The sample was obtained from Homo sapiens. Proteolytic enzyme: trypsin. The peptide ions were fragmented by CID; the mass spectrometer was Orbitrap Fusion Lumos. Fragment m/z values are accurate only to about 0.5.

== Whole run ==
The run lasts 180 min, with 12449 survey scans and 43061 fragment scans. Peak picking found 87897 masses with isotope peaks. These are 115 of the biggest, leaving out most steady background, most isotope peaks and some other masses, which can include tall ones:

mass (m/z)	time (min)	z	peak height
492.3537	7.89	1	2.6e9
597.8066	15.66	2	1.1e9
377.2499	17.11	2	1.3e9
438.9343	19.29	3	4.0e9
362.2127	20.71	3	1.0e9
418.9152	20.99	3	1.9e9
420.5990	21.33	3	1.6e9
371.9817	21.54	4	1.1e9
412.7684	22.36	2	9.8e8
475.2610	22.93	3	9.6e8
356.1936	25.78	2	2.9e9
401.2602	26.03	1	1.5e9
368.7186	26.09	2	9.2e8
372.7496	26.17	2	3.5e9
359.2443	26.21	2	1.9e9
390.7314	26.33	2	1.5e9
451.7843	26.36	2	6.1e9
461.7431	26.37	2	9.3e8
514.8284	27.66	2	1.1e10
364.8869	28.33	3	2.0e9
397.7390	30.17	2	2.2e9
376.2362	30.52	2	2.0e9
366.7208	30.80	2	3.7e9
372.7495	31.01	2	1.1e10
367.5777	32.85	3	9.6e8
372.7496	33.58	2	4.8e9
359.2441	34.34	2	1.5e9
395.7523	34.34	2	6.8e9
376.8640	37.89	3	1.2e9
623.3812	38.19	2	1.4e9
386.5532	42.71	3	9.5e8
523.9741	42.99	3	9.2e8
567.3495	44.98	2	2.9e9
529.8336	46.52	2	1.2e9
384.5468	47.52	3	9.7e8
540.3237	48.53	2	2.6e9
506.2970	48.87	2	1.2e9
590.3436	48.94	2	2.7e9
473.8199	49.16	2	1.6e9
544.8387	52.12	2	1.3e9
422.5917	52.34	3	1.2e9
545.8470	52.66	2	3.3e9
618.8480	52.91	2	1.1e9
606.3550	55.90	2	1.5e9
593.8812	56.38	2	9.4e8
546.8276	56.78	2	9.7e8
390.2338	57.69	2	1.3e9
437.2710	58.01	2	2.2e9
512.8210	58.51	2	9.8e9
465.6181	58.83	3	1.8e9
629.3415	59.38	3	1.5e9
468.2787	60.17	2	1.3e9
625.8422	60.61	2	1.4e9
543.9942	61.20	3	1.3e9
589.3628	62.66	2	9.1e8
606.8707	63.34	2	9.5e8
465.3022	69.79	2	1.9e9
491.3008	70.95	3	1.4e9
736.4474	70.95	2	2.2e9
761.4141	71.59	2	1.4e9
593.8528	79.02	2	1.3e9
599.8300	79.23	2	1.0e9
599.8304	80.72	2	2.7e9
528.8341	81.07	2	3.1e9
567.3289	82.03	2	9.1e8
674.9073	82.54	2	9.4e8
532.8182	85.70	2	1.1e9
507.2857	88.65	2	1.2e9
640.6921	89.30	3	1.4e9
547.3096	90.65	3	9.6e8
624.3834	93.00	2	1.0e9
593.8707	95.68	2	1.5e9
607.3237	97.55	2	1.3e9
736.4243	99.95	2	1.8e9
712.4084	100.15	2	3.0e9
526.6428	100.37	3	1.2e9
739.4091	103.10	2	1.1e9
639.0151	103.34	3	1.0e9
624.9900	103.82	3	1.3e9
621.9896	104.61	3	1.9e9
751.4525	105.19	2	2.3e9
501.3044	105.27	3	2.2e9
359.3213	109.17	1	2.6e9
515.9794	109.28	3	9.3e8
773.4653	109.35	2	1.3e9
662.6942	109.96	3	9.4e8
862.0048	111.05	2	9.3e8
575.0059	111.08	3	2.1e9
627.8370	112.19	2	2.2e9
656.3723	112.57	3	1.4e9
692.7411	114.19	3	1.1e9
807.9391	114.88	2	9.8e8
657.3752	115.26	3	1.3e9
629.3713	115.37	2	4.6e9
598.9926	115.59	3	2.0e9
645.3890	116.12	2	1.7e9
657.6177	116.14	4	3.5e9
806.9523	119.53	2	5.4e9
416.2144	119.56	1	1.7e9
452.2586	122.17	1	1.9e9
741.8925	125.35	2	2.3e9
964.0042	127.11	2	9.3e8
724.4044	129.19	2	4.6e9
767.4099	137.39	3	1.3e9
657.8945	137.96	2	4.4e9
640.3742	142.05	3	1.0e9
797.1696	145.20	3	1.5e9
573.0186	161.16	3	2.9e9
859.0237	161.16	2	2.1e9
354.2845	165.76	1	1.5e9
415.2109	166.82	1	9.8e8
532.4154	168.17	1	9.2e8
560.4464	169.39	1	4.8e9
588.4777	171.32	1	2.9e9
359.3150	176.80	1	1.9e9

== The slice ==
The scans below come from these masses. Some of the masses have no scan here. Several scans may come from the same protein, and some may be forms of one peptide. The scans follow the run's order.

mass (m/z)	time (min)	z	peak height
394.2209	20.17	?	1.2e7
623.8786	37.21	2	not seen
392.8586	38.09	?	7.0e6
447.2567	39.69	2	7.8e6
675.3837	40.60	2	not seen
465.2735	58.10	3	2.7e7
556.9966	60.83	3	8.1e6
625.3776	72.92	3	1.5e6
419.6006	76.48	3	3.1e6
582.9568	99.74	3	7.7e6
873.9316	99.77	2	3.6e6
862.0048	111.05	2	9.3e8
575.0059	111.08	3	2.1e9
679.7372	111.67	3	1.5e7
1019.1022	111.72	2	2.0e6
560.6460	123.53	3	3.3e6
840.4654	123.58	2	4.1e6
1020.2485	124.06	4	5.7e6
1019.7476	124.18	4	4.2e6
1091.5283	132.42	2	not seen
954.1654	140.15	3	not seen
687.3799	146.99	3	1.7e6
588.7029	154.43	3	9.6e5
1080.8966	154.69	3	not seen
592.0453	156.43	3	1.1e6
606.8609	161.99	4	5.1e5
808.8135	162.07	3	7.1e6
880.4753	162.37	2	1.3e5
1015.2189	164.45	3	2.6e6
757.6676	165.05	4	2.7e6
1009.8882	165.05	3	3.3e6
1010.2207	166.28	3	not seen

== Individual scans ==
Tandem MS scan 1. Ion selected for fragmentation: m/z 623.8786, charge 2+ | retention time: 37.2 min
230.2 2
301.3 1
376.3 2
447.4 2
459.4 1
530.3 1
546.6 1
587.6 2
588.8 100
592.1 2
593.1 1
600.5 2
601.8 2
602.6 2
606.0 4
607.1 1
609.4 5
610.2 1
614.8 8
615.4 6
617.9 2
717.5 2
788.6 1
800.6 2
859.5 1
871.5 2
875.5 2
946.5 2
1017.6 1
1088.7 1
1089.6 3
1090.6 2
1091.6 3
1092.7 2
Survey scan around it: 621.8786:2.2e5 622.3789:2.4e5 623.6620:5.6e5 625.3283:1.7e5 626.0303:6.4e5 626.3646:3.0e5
Fragment assignments:
ion	m/z
y1+	376.3
y2+	447.4
b4+	530.3
parent-H2O++	614.8
y5+	717.5
b8+	871.5
Ranking: {"[TMT6plex]-AASAGNVAK[TMT6plex]": "almost certain, 99%"}

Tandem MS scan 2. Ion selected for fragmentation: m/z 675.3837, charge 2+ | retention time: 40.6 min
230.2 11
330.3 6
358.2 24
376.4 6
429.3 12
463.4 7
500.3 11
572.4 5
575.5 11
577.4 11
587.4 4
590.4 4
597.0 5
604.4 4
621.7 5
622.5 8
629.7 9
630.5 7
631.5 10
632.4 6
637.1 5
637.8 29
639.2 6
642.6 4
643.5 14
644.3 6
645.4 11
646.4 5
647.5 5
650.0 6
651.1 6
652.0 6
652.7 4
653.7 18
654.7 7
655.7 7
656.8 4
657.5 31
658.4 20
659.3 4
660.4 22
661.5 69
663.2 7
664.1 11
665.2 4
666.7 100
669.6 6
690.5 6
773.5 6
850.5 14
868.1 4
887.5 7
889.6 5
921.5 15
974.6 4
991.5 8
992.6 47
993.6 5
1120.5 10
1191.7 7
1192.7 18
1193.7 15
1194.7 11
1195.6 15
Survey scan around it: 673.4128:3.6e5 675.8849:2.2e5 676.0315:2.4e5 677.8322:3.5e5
Fragment assignments:
ion	m/z
a1+	330.3
b1+	358.2
y1+	376.4
b2+	429.3
y2+	463.4
b3+	500.3
y3+	577.4
b4+	660.4
parent-H2O++	666.7
y4+	690.5
b5+	773.5
y5+	850.5
b6+	887.5
y6+	921.5
y7+	992.6
y7+ isotope	993.6
Ranking: {"[TMT6plex]-QAAC[Carbamidomethyl]INSK[TMT6plex]": "almost certain, 99%"}

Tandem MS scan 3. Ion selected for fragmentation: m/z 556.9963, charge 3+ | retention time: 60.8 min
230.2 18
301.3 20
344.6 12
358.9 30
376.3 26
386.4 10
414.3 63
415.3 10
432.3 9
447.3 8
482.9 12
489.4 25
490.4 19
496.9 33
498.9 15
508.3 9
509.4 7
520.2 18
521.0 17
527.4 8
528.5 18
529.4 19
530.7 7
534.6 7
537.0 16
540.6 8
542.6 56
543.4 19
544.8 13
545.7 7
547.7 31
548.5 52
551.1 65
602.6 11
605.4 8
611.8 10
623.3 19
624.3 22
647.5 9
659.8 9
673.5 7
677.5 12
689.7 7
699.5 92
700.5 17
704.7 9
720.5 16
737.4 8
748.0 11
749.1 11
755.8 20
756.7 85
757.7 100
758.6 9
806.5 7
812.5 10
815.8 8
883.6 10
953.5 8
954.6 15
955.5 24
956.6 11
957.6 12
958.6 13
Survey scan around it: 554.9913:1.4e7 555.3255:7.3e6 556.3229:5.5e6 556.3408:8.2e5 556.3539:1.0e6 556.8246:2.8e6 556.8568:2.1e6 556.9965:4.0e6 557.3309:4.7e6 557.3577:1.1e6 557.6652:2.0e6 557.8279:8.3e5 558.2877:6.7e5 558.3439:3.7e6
Fragment assignments:
ion	m/z
b2++	358.9
y1+	376.3
b3++	432.3
y2+	447.3
b4++	496.9
y3+	548.5
parent-H2O+++	551.1
b6++	611.8
b7++	647.5
y4+	677.5
b2-NH3+	699.5
b2-NH3+ isotope	700.5
y5+	806.5
y6+	953.5
Ranking: {"[TMT6plex]-K[TMT6plex]EFEETAK[TMT6plex]": "almost certain, 99%"}

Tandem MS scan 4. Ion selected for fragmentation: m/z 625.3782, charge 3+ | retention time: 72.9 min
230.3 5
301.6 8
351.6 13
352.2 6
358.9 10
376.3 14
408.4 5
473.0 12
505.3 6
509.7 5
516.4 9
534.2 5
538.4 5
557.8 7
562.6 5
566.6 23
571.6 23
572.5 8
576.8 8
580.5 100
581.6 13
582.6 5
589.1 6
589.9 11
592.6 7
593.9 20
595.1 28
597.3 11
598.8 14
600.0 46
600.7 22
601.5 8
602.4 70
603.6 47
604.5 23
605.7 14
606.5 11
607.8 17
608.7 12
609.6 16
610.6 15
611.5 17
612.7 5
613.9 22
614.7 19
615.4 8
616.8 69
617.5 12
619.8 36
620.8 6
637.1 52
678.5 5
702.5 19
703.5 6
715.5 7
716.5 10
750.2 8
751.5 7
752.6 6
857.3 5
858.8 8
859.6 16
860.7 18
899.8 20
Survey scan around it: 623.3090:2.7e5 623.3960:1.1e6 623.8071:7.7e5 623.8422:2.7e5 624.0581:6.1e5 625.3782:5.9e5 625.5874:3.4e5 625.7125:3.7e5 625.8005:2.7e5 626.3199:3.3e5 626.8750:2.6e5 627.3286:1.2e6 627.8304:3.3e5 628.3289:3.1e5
Fragment assignments:
ion	m/z
b2++	358.9
y1+	376.3
b3++	408.4
b4++	473.0
y2+	505.3
b5++	516.4
b6++	580.5
y3+	602.4
parent-H2O+++	619.8
b7++	637.1
y4+	715.5
b2+	716.5
Ranking: {"[TMT6plex]-K[TMT6plex]EVESQLPEK[TMT6plex]": "almost certain, 99%"}

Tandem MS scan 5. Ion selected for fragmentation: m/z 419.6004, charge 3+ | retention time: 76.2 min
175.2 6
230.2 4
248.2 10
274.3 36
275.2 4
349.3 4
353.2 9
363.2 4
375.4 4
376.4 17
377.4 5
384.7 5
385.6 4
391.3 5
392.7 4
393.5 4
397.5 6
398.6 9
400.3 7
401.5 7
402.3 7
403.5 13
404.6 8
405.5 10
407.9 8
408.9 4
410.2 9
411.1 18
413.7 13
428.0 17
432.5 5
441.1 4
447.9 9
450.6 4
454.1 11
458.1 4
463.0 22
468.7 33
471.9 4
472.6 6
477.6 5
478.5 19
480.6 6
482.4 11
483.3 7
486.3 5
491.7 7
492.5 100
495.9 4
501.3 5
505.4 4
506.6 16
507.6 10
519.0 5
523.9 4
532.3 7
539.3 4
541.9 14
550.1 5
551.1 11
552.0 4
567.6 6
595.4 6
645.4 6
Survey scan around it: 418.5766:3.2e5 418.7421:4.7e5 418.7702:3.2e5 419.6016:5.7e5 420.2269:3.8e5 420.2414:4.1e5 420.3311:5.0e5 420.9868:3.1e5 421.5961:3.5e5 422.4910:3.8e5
Fragment assignments:
ion	m/z
y1+	175.2
y2+	274.3
y3+	403.5
parent-H2O+++	413.7
b2-NH3+	482.4
b6++	492.5
y4+	532.3
b7++	541.9
y5+	645.4
Ranking: {"[TMT6plex]-RIILEEVR": "almost certain, 99%"}

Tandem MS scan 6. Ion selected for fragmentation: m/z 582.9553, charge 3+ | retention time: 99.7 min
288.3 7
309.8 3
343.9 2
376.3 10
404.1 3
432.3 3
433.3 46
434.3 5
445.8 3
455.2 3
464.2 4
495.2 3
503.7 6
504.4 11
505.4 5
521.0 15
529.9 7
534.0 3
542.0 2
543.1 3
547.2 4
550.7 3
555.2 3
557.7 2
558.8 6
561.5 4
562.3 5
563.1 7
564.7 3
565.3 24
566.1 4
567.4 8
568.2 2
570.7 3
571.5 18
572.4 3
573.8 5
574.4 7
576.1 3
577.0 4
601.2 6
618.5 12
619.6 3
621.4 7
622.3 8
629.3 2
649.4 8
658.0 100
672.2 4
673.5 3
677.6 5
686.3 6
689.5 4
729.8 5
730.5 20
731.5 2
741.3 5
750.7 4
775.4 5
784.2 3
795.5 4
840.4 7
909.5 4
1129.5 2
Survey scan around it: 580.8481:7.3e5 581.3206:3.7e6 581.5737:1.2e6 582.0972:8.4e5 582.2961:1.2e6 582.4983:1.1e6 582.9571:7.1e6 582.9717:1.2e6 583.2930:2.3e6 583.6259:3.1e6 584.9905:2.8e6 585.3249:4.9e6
Fragment assignments:
ion	m/z
y1+	376.3
b2+	504.4
b2+ isotope	505.4
b7-H2O++ or y7-H2O++	521.0
y9++	622.3
y5+	840.4
Ranking: {"[TMT6plex]-NC[Carbamidomethyl]GQMSEIEAK[TMT6plex] with a sodium ion in place of a proton (+21.982 Da); the site is not settled": "highly likely, 90%"}

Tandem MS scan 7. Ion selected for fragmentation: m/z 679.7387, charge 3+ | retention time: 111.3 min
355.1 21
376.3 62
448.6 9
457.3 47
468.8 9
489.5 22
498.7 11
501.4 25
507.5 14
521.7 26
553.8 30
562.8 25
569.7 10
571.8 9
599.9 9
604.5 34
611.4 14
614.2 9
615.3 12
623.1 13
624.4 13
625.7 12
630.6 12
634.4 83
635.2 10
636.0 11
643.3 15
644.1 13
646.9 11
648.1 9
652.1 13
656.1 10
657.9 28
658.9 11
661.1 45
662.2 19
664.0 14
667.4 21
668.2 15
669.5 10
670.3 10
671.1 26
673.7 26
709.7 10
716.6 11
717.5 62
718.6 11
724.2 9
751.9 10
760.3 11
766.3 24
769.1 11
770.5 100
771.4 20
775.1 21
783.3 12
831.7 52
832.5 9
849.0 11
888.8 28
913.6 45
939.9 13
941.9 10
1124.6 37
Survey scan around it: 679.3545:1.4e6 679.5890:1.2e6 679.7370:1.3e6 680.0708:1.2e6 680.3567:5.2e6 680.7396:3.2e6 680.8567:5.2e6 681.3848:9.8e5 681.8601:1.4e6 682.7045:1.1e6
Fragment assignments:
ion	m/z
y1+	376.3
y6++	457.3
b8++	498.7
b3+	501.4
b9-H2O++	553.8
b9++	562.8
y3+	604.5
b10++	611.4
y9++	634.4
b11++	661.1
b5+	669.5
y4+	717.5
y4+ isotope	718.6
y12++	769.1
b6+	770.5
b6+ isotope	771.4
b13++	775.1
b14++	831.7
y6+	913.6
b9+	1124.6
Ranking: {"[TMT6plex]-ATVPATPEQPVLDLK[TMT6plex]": "almost certain, 99%"}

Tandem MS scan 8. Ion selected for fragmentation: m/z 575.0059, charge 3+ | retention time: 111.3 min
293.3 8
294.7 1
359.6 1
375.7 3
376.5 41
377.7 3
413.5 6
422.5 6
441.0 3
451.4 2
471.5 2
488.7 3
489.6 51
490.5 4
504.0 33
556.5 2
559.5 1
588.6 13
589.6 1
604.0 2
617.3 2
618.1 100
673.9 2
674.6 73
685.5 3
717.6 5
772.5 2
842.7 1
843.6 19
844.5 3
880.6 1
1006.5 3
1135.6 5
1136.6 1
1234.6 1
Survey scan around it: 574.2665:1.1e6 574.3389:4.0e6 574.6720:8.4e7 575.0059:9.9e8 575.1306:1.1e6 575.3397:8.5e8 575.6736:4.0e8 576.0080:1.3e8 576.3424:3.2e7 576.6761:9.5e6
Fragment assignments:
ion	m/z
y1+	376.5
y1+ isotope	377.7
b6-H2O++	413.5
b6++	422.5
y5++	441.0
y2+	489.6
y2+ isotope	490.5
b7++	504.0
b3+	556.5
y3+	588.6
y3+ isotope	589.6
b9++	618.1
b10++	674.6
b4+	685.5
y4+	717.6
b5+	772.5
b6+	843.6
b6+ isotope	844.5
y5+	880.6
b7+	1006.5
b8+	1135.6
b8+ isotope	1136.6
b9+	1234.6
Ranking: {"[TMT6plex]-QVVESAYEVIK[TMT6plex]": "almost certain, 99%"}

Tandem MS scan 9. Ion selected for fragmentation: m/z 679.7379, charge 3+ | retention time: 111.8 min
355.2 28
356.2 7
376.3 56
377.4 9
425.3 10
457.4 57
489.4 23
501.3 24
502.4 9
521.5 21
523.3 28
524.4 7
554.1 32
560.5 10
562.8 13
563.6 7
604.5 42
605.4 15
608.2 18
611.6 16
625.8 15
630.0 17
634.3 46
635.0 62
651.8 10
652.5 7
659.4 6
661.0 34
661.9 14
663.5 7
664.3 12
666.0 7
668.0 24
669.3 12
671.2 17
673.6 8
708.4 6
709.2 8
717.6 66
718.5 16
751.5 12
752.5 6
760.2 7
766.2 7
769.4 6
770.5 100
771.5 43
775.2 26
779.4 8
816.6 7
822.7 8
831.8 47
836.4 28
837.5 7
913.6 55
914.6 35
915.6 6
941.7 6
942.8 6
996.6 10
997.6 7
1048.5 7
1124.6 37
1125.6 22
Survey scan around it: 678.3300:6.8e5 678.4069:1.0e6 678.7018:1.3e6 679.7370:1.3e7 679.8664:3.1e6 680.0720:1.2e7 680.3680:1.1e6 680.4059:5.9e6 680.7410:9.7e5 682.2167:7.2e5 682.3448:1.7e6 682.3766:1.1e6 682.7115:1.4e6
The same precursor as scan 7. Shared peaks include that scan's b11++, b13++, b14++, y1+, y3+, y6+, y6++ and y9++.
Fragment assignments:
ion	m/z
y1+	376.3
y1+ isotope	377.4
b7-H2O++	425.3
y6++	457.4
y2+	489.4
b3+	501.3
b3+ isotope	502.4
y7++	521.5
b9-H2O++	554.1
b9++	562.8
y3+	604.5
y3+ isotope	605.4
b10++	611.6
y9++	634.3
b11++	661.0
b12-H2O++	708.4
b12++ or y4+	717.6
b6+	770.5
b6+ isotope	771.5
b13++	775.2
y5+	816.6
b14++	831.8
y6+	913.6
y6+ isotope	914.6
b8+	996.6
b8+ isotope	997.6
b9+	1124.6
b9+ isotope	1125.6
Ranking: {"[TMT6plex]-ATVPATPEQPVLDLK[TMT6plex]": "almost certain, 99%"}

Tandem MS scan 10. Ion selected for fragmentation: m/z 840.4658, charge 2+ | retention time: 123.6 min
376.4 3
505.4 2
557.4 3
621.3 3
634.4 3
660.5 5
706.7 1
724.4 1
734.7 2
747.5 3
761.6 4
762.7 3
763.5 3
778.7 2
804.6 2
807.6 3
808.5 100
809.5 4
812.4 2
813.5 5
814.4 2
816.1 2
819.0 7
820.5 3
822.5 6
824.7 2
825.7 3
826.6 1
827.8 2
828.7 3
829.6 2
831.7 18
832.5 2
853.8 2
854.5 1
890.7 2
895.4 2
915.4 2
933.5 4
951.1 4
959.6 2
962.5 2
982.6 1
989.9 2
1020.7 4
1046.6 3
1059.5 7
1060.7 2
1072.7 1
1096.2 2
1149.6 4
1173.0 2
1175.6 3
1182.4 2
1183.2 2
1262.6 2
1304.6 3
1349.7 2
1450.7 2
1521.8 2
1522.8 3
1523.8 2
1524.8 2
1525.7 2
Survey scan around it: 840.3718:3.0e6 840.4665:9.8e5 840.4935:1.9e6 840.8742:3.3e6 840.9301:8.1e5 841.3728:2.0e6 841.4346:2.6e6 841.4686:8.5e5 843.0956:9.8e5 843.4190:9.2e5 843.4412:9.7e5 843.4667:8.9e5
Fragment assignments:
ion	m/z
y1+	376.4
y2+	505.4
y3+	634.4
b4+	660.5
parent-H2O++	831.7
y6+	1020.7
b7+	1046.6
y7+	1149.6
b8+	1175.6
b9+	1304.6
Ranking: {"[TMT6plex]-TSIESWIEEK[TMT6plex]": "almost certain, 99%"}

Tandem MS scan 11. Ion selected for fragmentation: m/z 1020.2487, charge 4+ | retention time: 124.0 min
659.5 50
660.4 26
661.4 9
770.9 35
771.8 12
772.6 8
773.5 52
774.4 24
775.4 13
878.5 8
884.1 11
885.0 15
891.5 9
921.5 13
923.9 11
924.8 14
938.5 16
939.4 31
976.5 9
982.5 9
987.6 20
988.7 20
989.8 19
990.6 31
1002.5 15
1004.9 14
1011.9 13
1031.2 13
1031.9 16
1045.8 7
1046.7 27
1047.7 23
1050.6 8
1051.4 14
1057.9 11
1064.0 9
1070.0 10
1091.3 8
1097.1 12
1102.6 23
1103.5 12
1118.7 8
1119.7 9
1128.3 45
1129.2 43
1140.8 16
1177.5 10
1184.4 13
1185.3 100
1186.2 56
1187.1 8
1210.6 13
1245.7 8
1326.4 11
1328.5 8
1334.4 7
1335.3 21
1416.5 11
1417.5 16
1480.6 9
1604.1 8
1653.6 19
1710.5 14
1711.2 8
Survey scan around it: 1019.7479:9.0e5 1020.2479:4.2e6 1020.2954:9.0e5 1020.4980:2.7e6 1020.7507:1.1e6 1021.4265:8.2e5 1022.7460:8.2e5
Fragment assignments:
ion	m/z
y4+	659.5
y4+ isotope	660.4
b9++	770.9
y5+	773.5
y5+ isotope	774.4
b12++	923.9
y7+	987.6
b14++	1045.8
y8+ or b15-H2O++	1118.7
b19++	1334.4
Ranking: {"[TMT6plex]-DEATC[Carbamidomethyl]K[TMT6plex]DTC[Carbamidomethyl]PPLMLYNPTTYQMDVNPEGK[TMT6plex] isolated at M+2": "more likely than not, 75%", "[TMT6plex]-DEATC[Carbamidomethyl]K[TMT6plex]DTC[Carbamidomethyl]PPLMLYN[Deamidated]PTTYQMDVNPEGK[TMT6plex] isolated at M+1": "less likely, 10%"}

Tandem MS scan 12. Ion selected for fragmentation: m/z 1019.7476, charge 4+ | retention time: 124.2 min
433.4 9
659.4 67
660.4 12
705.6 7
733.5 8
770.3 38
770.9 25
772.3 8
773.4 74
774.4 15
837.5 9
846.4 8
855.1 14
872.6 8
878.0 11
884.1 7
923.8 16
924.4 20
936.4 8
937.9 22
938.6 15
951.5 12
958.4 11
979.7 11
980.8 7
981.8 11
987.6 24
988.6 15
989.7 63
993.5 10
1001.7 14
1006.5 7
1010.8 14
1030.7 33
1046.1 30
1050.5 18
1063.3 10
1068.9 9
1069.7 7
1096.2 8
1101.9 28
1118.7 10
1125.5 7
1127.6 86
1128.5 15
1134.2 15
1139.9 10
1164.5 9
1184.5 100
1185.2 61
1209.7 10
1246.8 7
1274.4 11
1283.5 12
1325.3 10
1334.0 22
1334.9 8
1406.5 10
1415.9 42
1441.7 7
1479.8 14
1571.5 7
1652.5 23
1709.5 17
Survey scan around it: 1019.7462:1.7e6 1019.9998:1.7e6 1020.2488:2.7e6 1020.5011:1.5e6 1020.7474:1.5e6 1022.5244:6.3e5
Fragment assignments:
ion	m/z
y2+	433.4
y4+	659.4
y4+ isotope	660.4
y10++	705.6
b9++	770.3
y5+	773.4
y5+ isotope	774.4
y13++	855.1
y6+	872.6
b12++	924.4
y7+	987.6
y7+ isotope	988.6
b13++	989.7
y15++	993.5
b14++	1046.1
y8+ or b15-H2O++	1118.7
b15++	1127.6
b16++	1184.5
y9+	1246.8
b18++	1283.5
b19-H2O++	1325.3
b19++	1334.0
b20++	1415.9
b21++	1479.8
b24++	1652.5
b25++	1709.5
Ranking: {"[TMT6plex]-DEATC[Carbamidomethyl]K[TMT6plex]DTC[Carbamidomethyl]PPLMLYNPTTYQMDVNPEGK[TMT6plex]": "almost certain, 99%"}

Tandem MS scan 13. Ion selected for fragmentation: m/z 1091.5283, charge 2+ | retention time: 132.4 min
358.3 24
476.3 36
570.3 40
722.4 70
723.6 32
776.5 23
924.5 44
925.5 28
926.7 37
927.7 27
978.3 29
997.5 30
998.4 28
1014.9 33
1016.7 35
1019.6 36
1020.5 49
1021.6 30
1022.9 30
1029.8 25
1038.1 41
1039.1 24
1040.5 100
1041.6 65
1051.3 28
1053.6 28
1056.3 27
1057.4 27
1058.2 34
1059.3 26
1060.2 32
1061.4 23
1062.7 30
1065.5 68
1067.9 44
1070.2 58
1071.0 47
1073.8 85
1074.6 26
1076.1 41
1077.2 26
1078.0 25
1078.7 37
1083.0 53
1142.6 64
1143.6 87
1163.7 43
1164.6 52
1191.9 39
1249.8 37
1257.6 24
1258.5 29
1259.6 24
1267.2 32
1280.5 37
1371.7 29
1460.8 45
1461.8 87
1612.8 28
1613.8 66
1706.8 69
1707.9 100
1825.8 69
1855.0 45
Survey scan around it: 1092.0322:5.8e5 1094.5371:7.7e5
Fragment assignments:
ion	m/z
b1+	358.3
b3+	570.3
y3+	722.4
y3+ isotope	723.6
y5+	924.5
y5+ isotope	925.5
b7+	1040.5
b7+ isotope	1041.6
y7+	1142.6
y8+	1257.6
b9+	1258.5
b9+ isotope	1259.6
b11+	1460.8
y11+	1612.8
Ranking: {"[TMT6plex]-QPDELLDSMSDWC[Carbamidomethyl]K[TMT6plex]": "highly likely, 90%"}

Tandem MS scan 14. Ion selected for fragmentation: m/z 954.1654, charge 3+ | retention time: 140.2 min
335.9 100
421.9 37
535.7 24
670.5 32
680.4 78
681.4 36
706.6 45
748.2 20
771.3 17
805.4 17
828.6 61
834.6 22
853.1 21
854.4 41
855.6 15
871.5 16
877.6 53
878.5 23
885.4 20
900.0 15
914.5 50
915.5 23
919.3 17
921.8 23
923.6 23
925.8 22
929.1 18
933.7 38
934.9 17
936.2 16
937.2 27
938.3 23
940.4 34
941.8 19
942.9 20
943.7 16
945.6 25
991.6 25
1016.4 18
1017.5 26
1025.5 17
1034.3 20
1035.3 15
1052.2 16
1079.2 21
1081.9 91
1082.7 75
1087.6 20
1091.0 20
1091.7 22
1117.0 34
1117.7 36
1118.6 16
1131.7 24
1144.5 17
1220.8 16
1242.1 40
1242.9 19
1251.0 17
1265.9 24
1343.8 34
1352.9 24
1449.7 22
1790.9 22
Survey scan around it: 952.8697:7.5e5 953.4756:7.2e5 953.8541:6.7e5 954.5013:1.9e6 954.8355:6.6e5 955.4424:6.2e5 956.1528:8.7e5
Fragment assignments:
ion	m/z
y5++	335.9
y7++	421.9
y9++	535.7
y5+	670.5
y12++	706.6
b7+	871.5
y15++	885.4
y18++	1052.2
b9+	1091.7
b20++	1144.5
b10+	1220.8
y23++	1265.9
b23++	1343.8
b12+	1449.7
b15+	1790.9
Ranking: {"[TMT6plex]-TLGLGSLYGENDLLDLDGDPLRER": "highly likely, 90%"}

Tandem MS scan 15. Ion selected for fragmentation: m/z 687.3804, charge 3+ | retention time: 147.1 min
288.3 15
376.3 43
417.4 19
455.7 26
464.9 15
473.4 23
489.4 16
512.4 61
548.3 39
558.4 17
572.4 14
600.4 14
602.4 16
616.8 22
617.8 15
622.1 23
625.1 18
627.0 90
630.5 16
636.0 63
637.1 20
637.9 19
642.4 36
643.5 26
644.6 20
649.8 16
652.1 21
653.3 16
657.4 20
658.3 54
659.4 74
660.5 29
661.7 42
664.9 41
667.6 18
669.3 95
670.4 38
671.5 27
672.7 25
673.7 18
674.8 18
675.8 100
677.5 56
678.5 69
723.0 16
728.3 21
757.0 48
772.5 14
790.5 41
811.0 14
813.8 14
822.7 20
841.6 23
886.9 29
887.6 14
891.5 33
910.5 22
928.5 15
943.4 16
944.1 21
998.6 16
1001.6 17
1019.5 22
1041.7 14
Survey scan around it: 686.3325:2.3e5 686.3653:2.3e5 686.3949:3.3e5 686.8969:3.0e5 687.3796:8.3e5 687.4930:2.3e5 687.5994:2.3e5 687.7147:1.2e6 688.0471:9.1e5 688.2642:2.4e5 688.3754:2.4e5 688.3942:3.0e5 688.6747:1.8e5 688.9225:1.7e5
Fragment assignments:
ion	m/z
y2+	288.3
y3+	417.4
b7-H2O++	512.4
y4+	548.3
b9-H2O++	627.0
b9++	636.0
y5+	677.5
b4+	728.3
b11++	757.0
y6-H2O+	772.5
y6+	790.5
b12++	822.7
b5+	841.6
y7+	891.5
b6-H2O+	910.5
b6+	928.5
y8+	1019.5
b7+	1041.7
Ranking: {"[TMT6plex]-QQLELSLQTLEMELR": "almost certain, 99%"}

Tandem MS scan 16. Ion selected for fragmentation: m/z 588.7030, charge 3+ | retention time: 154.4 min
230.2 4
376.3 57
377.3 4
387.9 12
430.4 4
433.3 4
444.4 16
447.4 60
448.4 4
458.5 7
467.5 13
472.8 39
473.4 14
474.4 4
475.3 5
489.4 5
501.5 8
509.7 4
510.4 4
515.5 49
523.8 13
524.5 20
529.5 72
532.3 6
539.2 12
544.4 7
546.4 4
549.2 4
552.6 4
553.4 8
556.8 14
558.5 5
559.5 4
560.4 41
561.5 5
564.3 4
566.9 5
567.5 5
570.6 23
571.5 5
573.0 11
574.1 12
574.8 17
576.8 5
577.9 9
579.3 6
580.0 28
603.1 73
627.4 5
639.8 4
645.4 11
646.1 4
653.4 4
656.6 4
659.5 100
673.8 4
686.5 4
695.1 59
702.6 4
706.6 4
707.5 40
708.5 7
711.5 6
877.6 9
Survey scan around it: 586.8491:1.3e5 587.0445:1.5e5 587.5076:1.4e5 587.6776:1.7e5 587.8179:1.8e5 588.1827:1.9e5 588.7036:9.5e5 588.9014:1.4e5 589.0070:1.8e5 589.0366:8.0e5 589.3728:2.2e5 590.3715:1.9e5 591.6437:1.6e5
Fragment assignments:
ion	m/z
y1+	376.3
y1+ isotope	377.3
b4++	387.9
b5++	444.4
y2+	447.4
y2+ isotope	448.4
b6++	472.8
b7++	529.5
y3+	560.4
y3+ isotope	561.5
b8++	603.1
b3+	627.4
b9++	659.5
b10++	695.1
y4+	707.5
y4+ isotope	708.5
y10++	711.5
y6+	877.6
Ranking: {"[TMT6plex]-LFHFLGIFLAK[TMT6plex]": "almost certain, 99%"}

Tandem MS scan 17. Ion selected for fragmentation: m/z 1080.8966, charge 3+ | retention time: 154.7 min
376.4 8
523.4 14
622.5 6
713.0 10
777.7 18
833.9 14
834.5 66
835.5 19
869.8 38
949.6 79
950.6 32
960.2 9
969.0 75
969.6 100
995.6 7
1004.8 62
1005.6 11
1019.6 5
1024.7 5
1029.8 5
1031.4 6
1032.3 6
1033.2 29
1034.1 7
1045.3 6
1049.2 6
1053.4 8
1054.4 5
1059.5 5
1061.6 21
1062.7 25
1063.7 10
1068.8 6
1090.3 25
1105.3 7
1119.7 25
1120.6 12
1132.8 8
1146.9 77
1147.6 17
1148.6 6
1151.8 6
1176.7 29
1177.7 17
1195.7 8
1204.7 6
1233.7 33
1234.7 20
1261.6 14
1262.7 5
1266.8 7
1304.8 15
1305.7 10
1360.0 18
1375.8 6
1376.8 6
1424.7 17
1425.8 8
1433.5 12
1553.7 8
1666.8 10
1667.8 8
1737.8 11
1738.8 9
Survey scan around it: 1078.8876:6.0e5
Fragment assignments:
ion	m/z
y1+	376.4
y2+	523.4
y3+	622.5
b10++	713.0
b11++	777.7
y5+	834.5
y5+ isotope	835.5
b13++	869.8
y6+	949.6
y6+ isotope	950.6
b15-H2O++	960.2
b15++	969.0
b16-H2O++	995.6
b16++	1004.8
b7+	1019.6
b17++	1033.2
b18++	1061.6
y7+	1062.7
y7+ isotope	1063.7
b19++	1090.3
y8+	1119.7
b20++	1146.9
y9+	1176.7
y9+ isotope	1177.7
y10+	1233.7
y10+ isotope	1234.7
b9+	1261.6
b9+ isotope	1262.7
y11+	1304.8
y11+ isotope	1305.7
b24++	1360.0
y12+	1375.8
y12+ isotope	1376.8
b10+	1424.7
b10+ isotope	1425.8
b25++	1433.5
b11+	1553.7
b12+	1666.8
b12+ isotope	1667.8
b13+	1737.8
b13+ isotope	1738.8
Ranking: {"[TMT6plex]-VLSTEEMELYELAQAAGGGIDPDVFK[TMT6plex]": "almost certain, 99%"}

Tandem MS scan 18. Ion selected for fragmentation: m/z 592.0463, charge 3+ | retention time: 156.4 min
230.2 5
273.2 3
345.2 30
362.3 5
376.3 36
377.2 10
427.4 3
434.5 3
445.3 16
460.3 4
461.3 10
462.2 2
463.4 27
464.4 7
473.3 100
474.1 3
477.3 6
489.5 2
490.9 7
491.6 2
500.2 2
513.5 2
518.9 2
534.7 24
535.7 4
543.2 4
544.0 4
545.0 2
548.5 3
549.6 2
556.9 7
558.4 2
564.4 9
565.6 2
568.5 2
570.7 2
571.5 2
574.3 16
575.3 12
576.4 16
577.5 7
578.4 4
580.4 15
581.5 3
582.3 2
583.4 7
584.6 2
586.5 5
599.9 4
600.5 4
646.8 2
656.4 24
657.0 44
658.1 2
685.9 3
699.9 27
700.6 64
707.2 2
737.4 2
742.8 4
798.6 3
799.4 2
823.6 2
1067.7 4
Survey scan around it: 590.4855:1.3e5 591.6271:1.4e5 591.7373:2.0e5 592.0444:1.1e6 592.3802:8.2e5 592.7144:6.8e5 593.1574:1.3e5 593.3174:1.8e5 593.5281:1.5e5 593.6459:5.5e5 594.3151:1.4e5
Fragment assignments:
ion	m/z
a1+	273.2
y4++	345.2
y1+	376.3
y1+ isotope	377.2
y6++ or y2-H2O+	445.3
y2+	463.4
y2+ isotope	464.4
b8-H2O++	534.7
y3-H2O+	558.4
y3+	576.4
y3+ isotope	577.5
b9++	599.9
b10++	656.4
b11++	699.9
b5+	798.6
b8-H2O+	1067.7
Ranking: {"[TMT6plex]-ALVWVSLSLLSK[TMT6plex]": "almost certain, 99%"}

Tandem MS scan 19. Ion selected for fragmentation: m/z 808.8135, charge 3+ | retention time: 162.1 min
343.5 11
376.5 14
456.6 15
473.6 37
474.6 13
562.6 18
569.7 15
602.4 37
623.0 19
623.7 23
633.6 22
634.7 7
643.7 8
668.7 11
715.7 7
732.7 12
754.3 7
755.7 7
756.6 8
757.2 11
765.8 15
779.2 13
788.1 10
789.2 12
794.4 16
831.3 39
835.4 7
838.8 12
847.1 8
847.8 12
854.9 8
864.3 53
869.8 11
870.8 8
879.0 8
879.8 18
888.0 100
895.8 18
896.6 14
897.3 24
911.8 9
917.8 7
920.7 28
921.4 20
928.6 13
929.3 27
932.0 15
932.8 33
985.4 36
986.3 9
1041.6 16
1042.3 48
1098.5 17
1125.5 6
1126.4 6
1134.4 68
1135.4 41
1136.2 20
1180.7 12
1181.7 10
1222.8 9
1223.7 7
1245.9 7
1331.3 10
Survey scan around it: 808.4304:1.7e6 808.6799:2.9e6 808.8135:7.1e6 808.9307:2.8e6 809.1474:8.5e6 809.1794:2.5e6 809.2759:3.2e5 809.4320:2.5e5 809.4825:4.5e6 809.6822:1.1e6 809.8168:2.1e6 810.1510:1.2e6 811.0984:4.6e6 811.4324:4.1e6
Fragment assignments:
ion	m/z
b1+	343.5
y1+	376.5
b2+	456.6
y2+	562.6
b3+	569.7
y3+	633.6
y3+ isotope	634.7
b4+	668.7
y4+	732.7
b5+	755.7
b12-H2O++	756.6
b12++	765.8
b13++	847.1
b6+	869.8
b6+ isotope	870.8
y5+	895.8
y14++	928.6
y15++	985.4
y16++	1041.6
y8+	1222.8
y8+ isotope	1223.7
Ranking: {"[TMT6plex]-LLIVSNPVDILTYVAWK[TMT6plex] and a sodium ion in place of a proton (+21.982 Da), position not fixed by the fragments": "highly likely, 85%", "[TMT6plex]-LIIVSNPVDILTYVAWK[TMT6plex] with a sodium ion in place of a proton (+21.982 Da); the site is not settled": "less likely, 5%"}

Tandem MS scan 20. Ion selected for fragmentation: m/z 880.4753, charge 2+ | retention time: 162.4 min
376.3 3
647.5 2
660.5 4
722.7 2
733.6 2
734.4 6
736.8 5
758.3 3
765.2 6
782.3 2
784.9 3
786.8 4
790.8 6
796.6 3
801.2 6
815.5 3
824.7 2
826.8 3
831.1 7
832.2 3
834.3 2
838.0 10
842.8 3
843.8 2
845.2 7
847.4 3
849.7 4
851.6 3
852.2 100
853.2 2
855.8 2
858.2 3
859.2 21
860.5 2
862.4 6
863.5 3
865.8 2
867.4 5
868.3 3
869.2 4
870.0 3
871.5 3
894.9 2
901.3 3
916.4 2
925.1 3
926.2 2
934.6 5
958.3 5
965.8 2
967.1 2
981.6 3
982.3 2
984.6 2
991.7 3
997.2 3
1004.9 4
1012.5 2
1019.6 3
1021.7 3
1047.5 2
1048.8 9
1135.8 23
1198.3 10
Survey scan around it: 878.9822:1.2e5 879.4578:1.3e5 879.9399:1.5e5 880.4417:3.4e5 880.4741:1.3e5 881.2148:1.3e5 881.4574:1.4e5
Fragment assignments: -
Ranking: no reliable match

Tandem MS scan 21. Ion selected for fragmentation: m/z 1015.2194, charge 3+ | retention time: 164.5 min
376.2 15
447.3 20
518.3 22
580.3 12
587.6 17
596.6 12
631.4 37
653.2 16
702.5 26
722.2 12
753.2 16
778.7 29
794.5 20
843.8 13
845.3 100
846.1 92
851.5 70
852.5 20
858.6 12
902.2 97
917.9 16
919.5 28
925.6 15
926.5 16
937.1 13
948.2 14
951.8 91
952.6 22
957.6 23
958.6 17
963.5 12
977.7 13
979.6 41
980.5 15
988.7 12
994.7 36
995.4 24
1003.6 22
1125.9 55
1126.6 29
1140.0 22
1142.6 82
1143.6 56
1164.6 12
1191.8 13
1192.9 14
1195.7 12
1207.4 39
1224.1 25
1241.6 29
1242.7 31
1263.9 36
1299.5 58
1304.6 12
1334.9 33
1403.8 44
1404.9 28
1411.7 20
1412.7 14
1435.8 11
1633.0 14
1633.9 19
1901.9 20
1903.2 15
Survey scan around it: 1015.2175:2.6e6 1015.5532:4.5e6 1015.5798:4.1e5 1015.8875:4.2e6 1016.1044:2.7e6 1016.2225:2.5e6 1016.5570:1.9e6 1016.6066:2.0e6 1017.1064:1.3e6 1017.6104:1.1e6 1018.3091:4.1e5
Fragment assignments:
ion	m/z
y3+	376.2
y4+	447.3
y5+	518.3
b9++	596.6
y6+	631.4
b11++	702.5
b12++	753.2
y7+	794.5
b14++	845.3
y8+	851.5
y8+ isotope	852.5
b6+	858.6
b15++	902.2
b16++	951.8
b7+	957.6
b7+ isotope	958.6
y9+	979.6
y9+ isotope	980.5
b19++	1125.9
y10+	1142.6
y10+ isotope	1143.6
b9+	1191.8
b20++	1207.4
y11+	1241.6
b21++	1263.9
b22++	1299.5
b23++	1334.9
b11+	1403.8
b11+ isotope	1404.9
y13+	1411.7
y13+ isotope	1412.7
b13+	1633.0
Ranking: {"[TMT6plex]-ALPFSLVSM[Oxidation]LVTQGLVYQGYLAANSR": "almost certain, 99%"}

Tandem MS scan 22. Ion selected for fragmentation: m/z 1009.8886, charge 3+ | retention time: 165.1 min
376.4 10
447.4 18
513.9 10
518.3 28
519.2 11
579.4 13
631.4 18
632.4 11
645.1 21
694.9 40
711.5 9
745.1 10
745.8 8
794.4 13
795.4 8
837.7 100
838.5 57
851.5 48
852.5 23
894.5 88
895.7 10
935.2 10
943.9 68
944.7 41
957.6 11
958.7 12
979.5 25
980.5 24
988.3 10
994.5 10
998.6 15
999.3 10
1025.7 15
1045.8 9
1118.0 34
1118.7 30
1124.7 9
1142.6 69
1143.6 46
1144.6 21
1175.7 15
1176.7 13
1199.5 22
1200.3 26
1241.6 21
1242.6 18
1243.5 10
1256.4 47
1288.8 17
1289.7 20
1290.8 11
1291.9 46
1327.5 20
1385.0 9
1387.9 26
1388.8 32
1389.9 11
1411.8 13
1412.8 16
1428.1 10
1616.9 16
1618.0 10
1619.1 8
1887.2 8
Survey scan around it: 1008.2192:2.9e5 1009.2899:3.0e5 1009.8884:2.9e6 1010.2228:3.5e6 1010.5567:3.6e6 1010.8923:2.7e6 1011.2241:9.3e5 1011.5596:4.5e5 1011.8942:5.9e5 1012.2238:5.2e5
Against scan 21, the neutral mass is about 15.99 Da lighter. Recurring here: that scan's y5+, y6+, y7+, y8+, y9+, y10+, y11+ and y13+. Shifted by that mass, divided by the ion's charge: scan 21's b9+ to 1175.7, b11+ to 1387.9, b12++ to 745.1, b13+ to 1616.9, b14++ to 837.7.
Fragment assignments:
ion	m/z
y4+	447.4
y5+	518.3
y5+ isotope	519.2
y6+	631.4
b10++	645.1
b12++	745.1
y7+	794.4
y7+ isotope	795.4
b14++	837.7
y8+	851.5
y8+ isotope	852.5
b16++	943.9
b7+	957.6
y9+	979.5
b19++	1118.0
y10+	1142.6
y10+ isotope	1143.6
b9+	1175.7
b9+ isotope	1176.7
b20++	1199.5
y11+	1241.6
y11+ isotope	1242.6
b10+	1288.8
b11+	1387.9
y13+	1411.8
b13+	1616.9
b13+ isotope	1618.0
Ranking: {"[TMT6plex]-ALPFSLVSMLVTQGLVYQGYLAANSR": "almost certain, 99%"}

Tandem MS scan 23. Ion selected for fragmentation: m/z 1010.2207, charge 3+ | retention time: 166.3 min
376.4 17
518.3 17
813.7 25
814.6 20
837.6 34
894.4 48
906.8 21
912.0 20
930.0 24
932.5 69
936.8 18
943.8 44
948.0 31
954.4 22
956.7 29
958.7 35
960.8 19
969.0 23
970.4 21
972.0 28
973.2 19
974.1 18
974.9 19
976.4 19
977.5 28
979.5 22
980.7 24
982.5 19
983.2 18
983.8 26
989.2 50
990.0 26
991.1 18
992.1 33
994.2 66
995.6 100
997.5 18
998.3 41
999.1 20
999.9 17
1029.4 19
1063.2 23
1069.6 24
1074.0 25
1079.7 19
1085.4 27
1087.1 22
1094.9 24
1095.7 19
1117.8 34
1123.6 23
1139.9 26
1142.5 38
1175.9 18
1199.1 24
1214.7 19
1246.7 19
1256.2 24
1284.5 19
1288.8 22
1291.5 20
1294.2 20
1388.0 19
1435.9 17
Fragment assignments:
ion	m/z
y3+	376.4
y5+	518.3
b14++	837.6
b15++	894.4
b16++	943.8
y9+	979.5
b19++	1117.8
y10+	1142.5
b20++	1199.1
b21-H2O++	1246.7
b21++	1256.2
b10+	1288.8
b22++	1291.5
b11+	1388.0
Ranking: {"[TMT6plex]-ALPFSLVSMLVTQGLVYQGYLAANSR isolated at M+1": "highly likely, 90%"}

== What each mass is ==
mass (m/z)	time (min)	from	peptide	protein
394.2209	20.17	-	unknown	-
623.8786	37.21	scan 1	[TMT6plex]-AASAGNVAK[TMT6plex]	ANKRD26
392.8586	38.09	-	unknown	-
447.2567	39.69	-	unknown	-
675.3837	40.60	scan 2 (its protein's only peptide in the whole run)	[TMT6plex]-QAAC[Carbamidomethyl]INSK[TMT6plex]	RBAK (rests on one peptide)
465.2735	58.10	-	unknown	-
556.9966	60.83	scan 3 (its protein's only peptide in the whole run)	[TMT6plex]-K[TMT6plex]EFEETAK[TMT6plex]	BIRC5 (rests on one peptide)
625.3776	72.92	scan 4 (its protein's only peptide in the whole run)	[TMT6plex]-K[TMT6plex]EVESQLPEK[TMT6plex]	SMARCA2 (rests on one peptide)
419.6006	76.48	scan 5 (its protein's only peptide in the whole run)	[TMT6plex]-RIILEEVR	PIGA (rests on one peptide)
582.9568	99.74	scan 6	[TMT6plex]-NC[Carbamidomethyl]GQMSEIEAK[TMT6plex] plus a sodium ion in place of a proton (+21.982 Da), site not determined	TLN1
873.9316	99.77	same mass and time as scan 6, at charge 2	[TMT6plex]-NC[Carbamidomethyl]GQMSEIEAK[TMT6plex] plus a sodium ion in place of a proton (+21.982 Da), site not determined	TLN1
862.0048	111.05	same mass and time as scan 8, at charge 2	[TMT6plex]-QVVESAYEVIK[TMT6plex]	LDHA
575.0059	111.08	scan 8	[TMT6plex]-QVVESAYEVIK[TMT6plex]	LDHA
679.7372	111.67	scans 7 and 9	[TMT6plex]-ATVPATPEQPVLDLK[TMT6plex]	UQCRFS1P1 (or a close relative)
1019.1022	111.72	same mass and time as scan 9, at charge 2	[TMT6plex]-ATVPATPEQPVLDLK[TMT6plex]	UQCRFS1P1 (or a close relative)
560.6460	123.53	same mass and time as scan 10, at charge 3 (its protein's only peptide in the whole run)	[TMT6plex]-TSIESWIEEK[TMT6plex]	ZDHHC6 (rests on one peptide)
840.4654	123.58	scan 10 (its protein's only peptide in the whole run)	[TMT6plex]-TSIESWIEEK[TMT6plex]	ZDHHC6 (rests on one peptide)
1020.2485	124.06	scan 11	[TMT6plex]-DEATC[Carbamidomethyl]K[TMT6plex]DTC[Carbamidomethyl]PPLMLYNPTTYQMDVNPEGK[TMT6plex] isolated at M+2 (uncertain)	EGFR
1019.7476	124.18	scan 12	[TMT6plex]-DEATC[Carbamidomethyl]K[TMT6plex]DTC[Carbamidomethyl]PPLMLYNPTTYQMDVNPEGK[TMT6plex]	EGFR
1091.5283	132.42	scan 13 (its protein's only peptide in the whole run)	[TMT6plex]-QPDELLDSMSDWC[Carbamidomethyl]K[TMT6plex]	REXO2 (rests on one peptide)
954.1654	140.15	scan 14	[TMT6plex]-TLGLGSLYGENDLLDLDGDPLRER	ARHGEF11
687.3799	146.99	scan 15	[TMT6plex]-QQLELSLQTLEMELR	ANKRD26
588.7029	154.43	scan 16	[TMT6plex]-LFHFLGIFLAK[TMT6plex]	HECTD1
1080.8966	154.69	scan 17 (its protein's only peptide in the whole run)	[TMT6plex]-VLSTEEMELYELAQAAGGGIDPDVFK[TMT6plex]	MZT2A (rests on one peptide)
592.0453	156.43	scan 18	[TMT6plex]-ALVWVSLSLLSK[TMT6plex]	POP1
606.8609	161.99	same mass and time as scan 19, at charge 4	[TMT6plex]-LLIVSNPVDILTYVAWK[TMT6plex] and a sodium ion in place of a proton (+21.982 Da), position not fixed by the fragments	LDHA (or a close relative)
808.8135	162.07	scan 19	[TMT6plex]-LLIVSNPVDILTYVAWK[TMT6plex] plus a sodium ion in place of a proton (+21.982 Da), site not determined	LDHA (or a close relative)
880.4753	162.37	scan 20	unknown	-
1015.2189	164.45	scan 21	[TMT6plex]-ALPFSLVSM[Oxidation]LVTQGLVYQGYLAANSR	OCIAD2
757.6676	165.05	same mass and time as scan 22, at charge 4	[TMT6plex]-ALPFSLVSMLVTQGLVYQGYLAANSR	OCIAD2
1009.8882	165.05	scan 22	[TMT6plex]-ALPFSLVSMLVTQGLVYQGYLAANSR	OCIAD2
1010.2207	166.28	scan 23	[TMT6plex]-ALPFSLVSMLVTQGLVYQGYLAANSR isolated at M+1	OCIAD2

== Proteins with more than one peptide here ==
- Scans 1 and 15: 2 peptides of Ankyrin repeat domain-containing protein 26 (ANKRD26, Q9UPS8). These scans cover residues 53-61 and 831-845 of its 1710 residues.
- Scans 8 and 19: 2 peptides of L-lactate dehydrogenase A chain (LDHA, P00338). These scans cover residues 133-149 and 233-243 of its 332 residues. 1 of the peptides could also come from a close relative.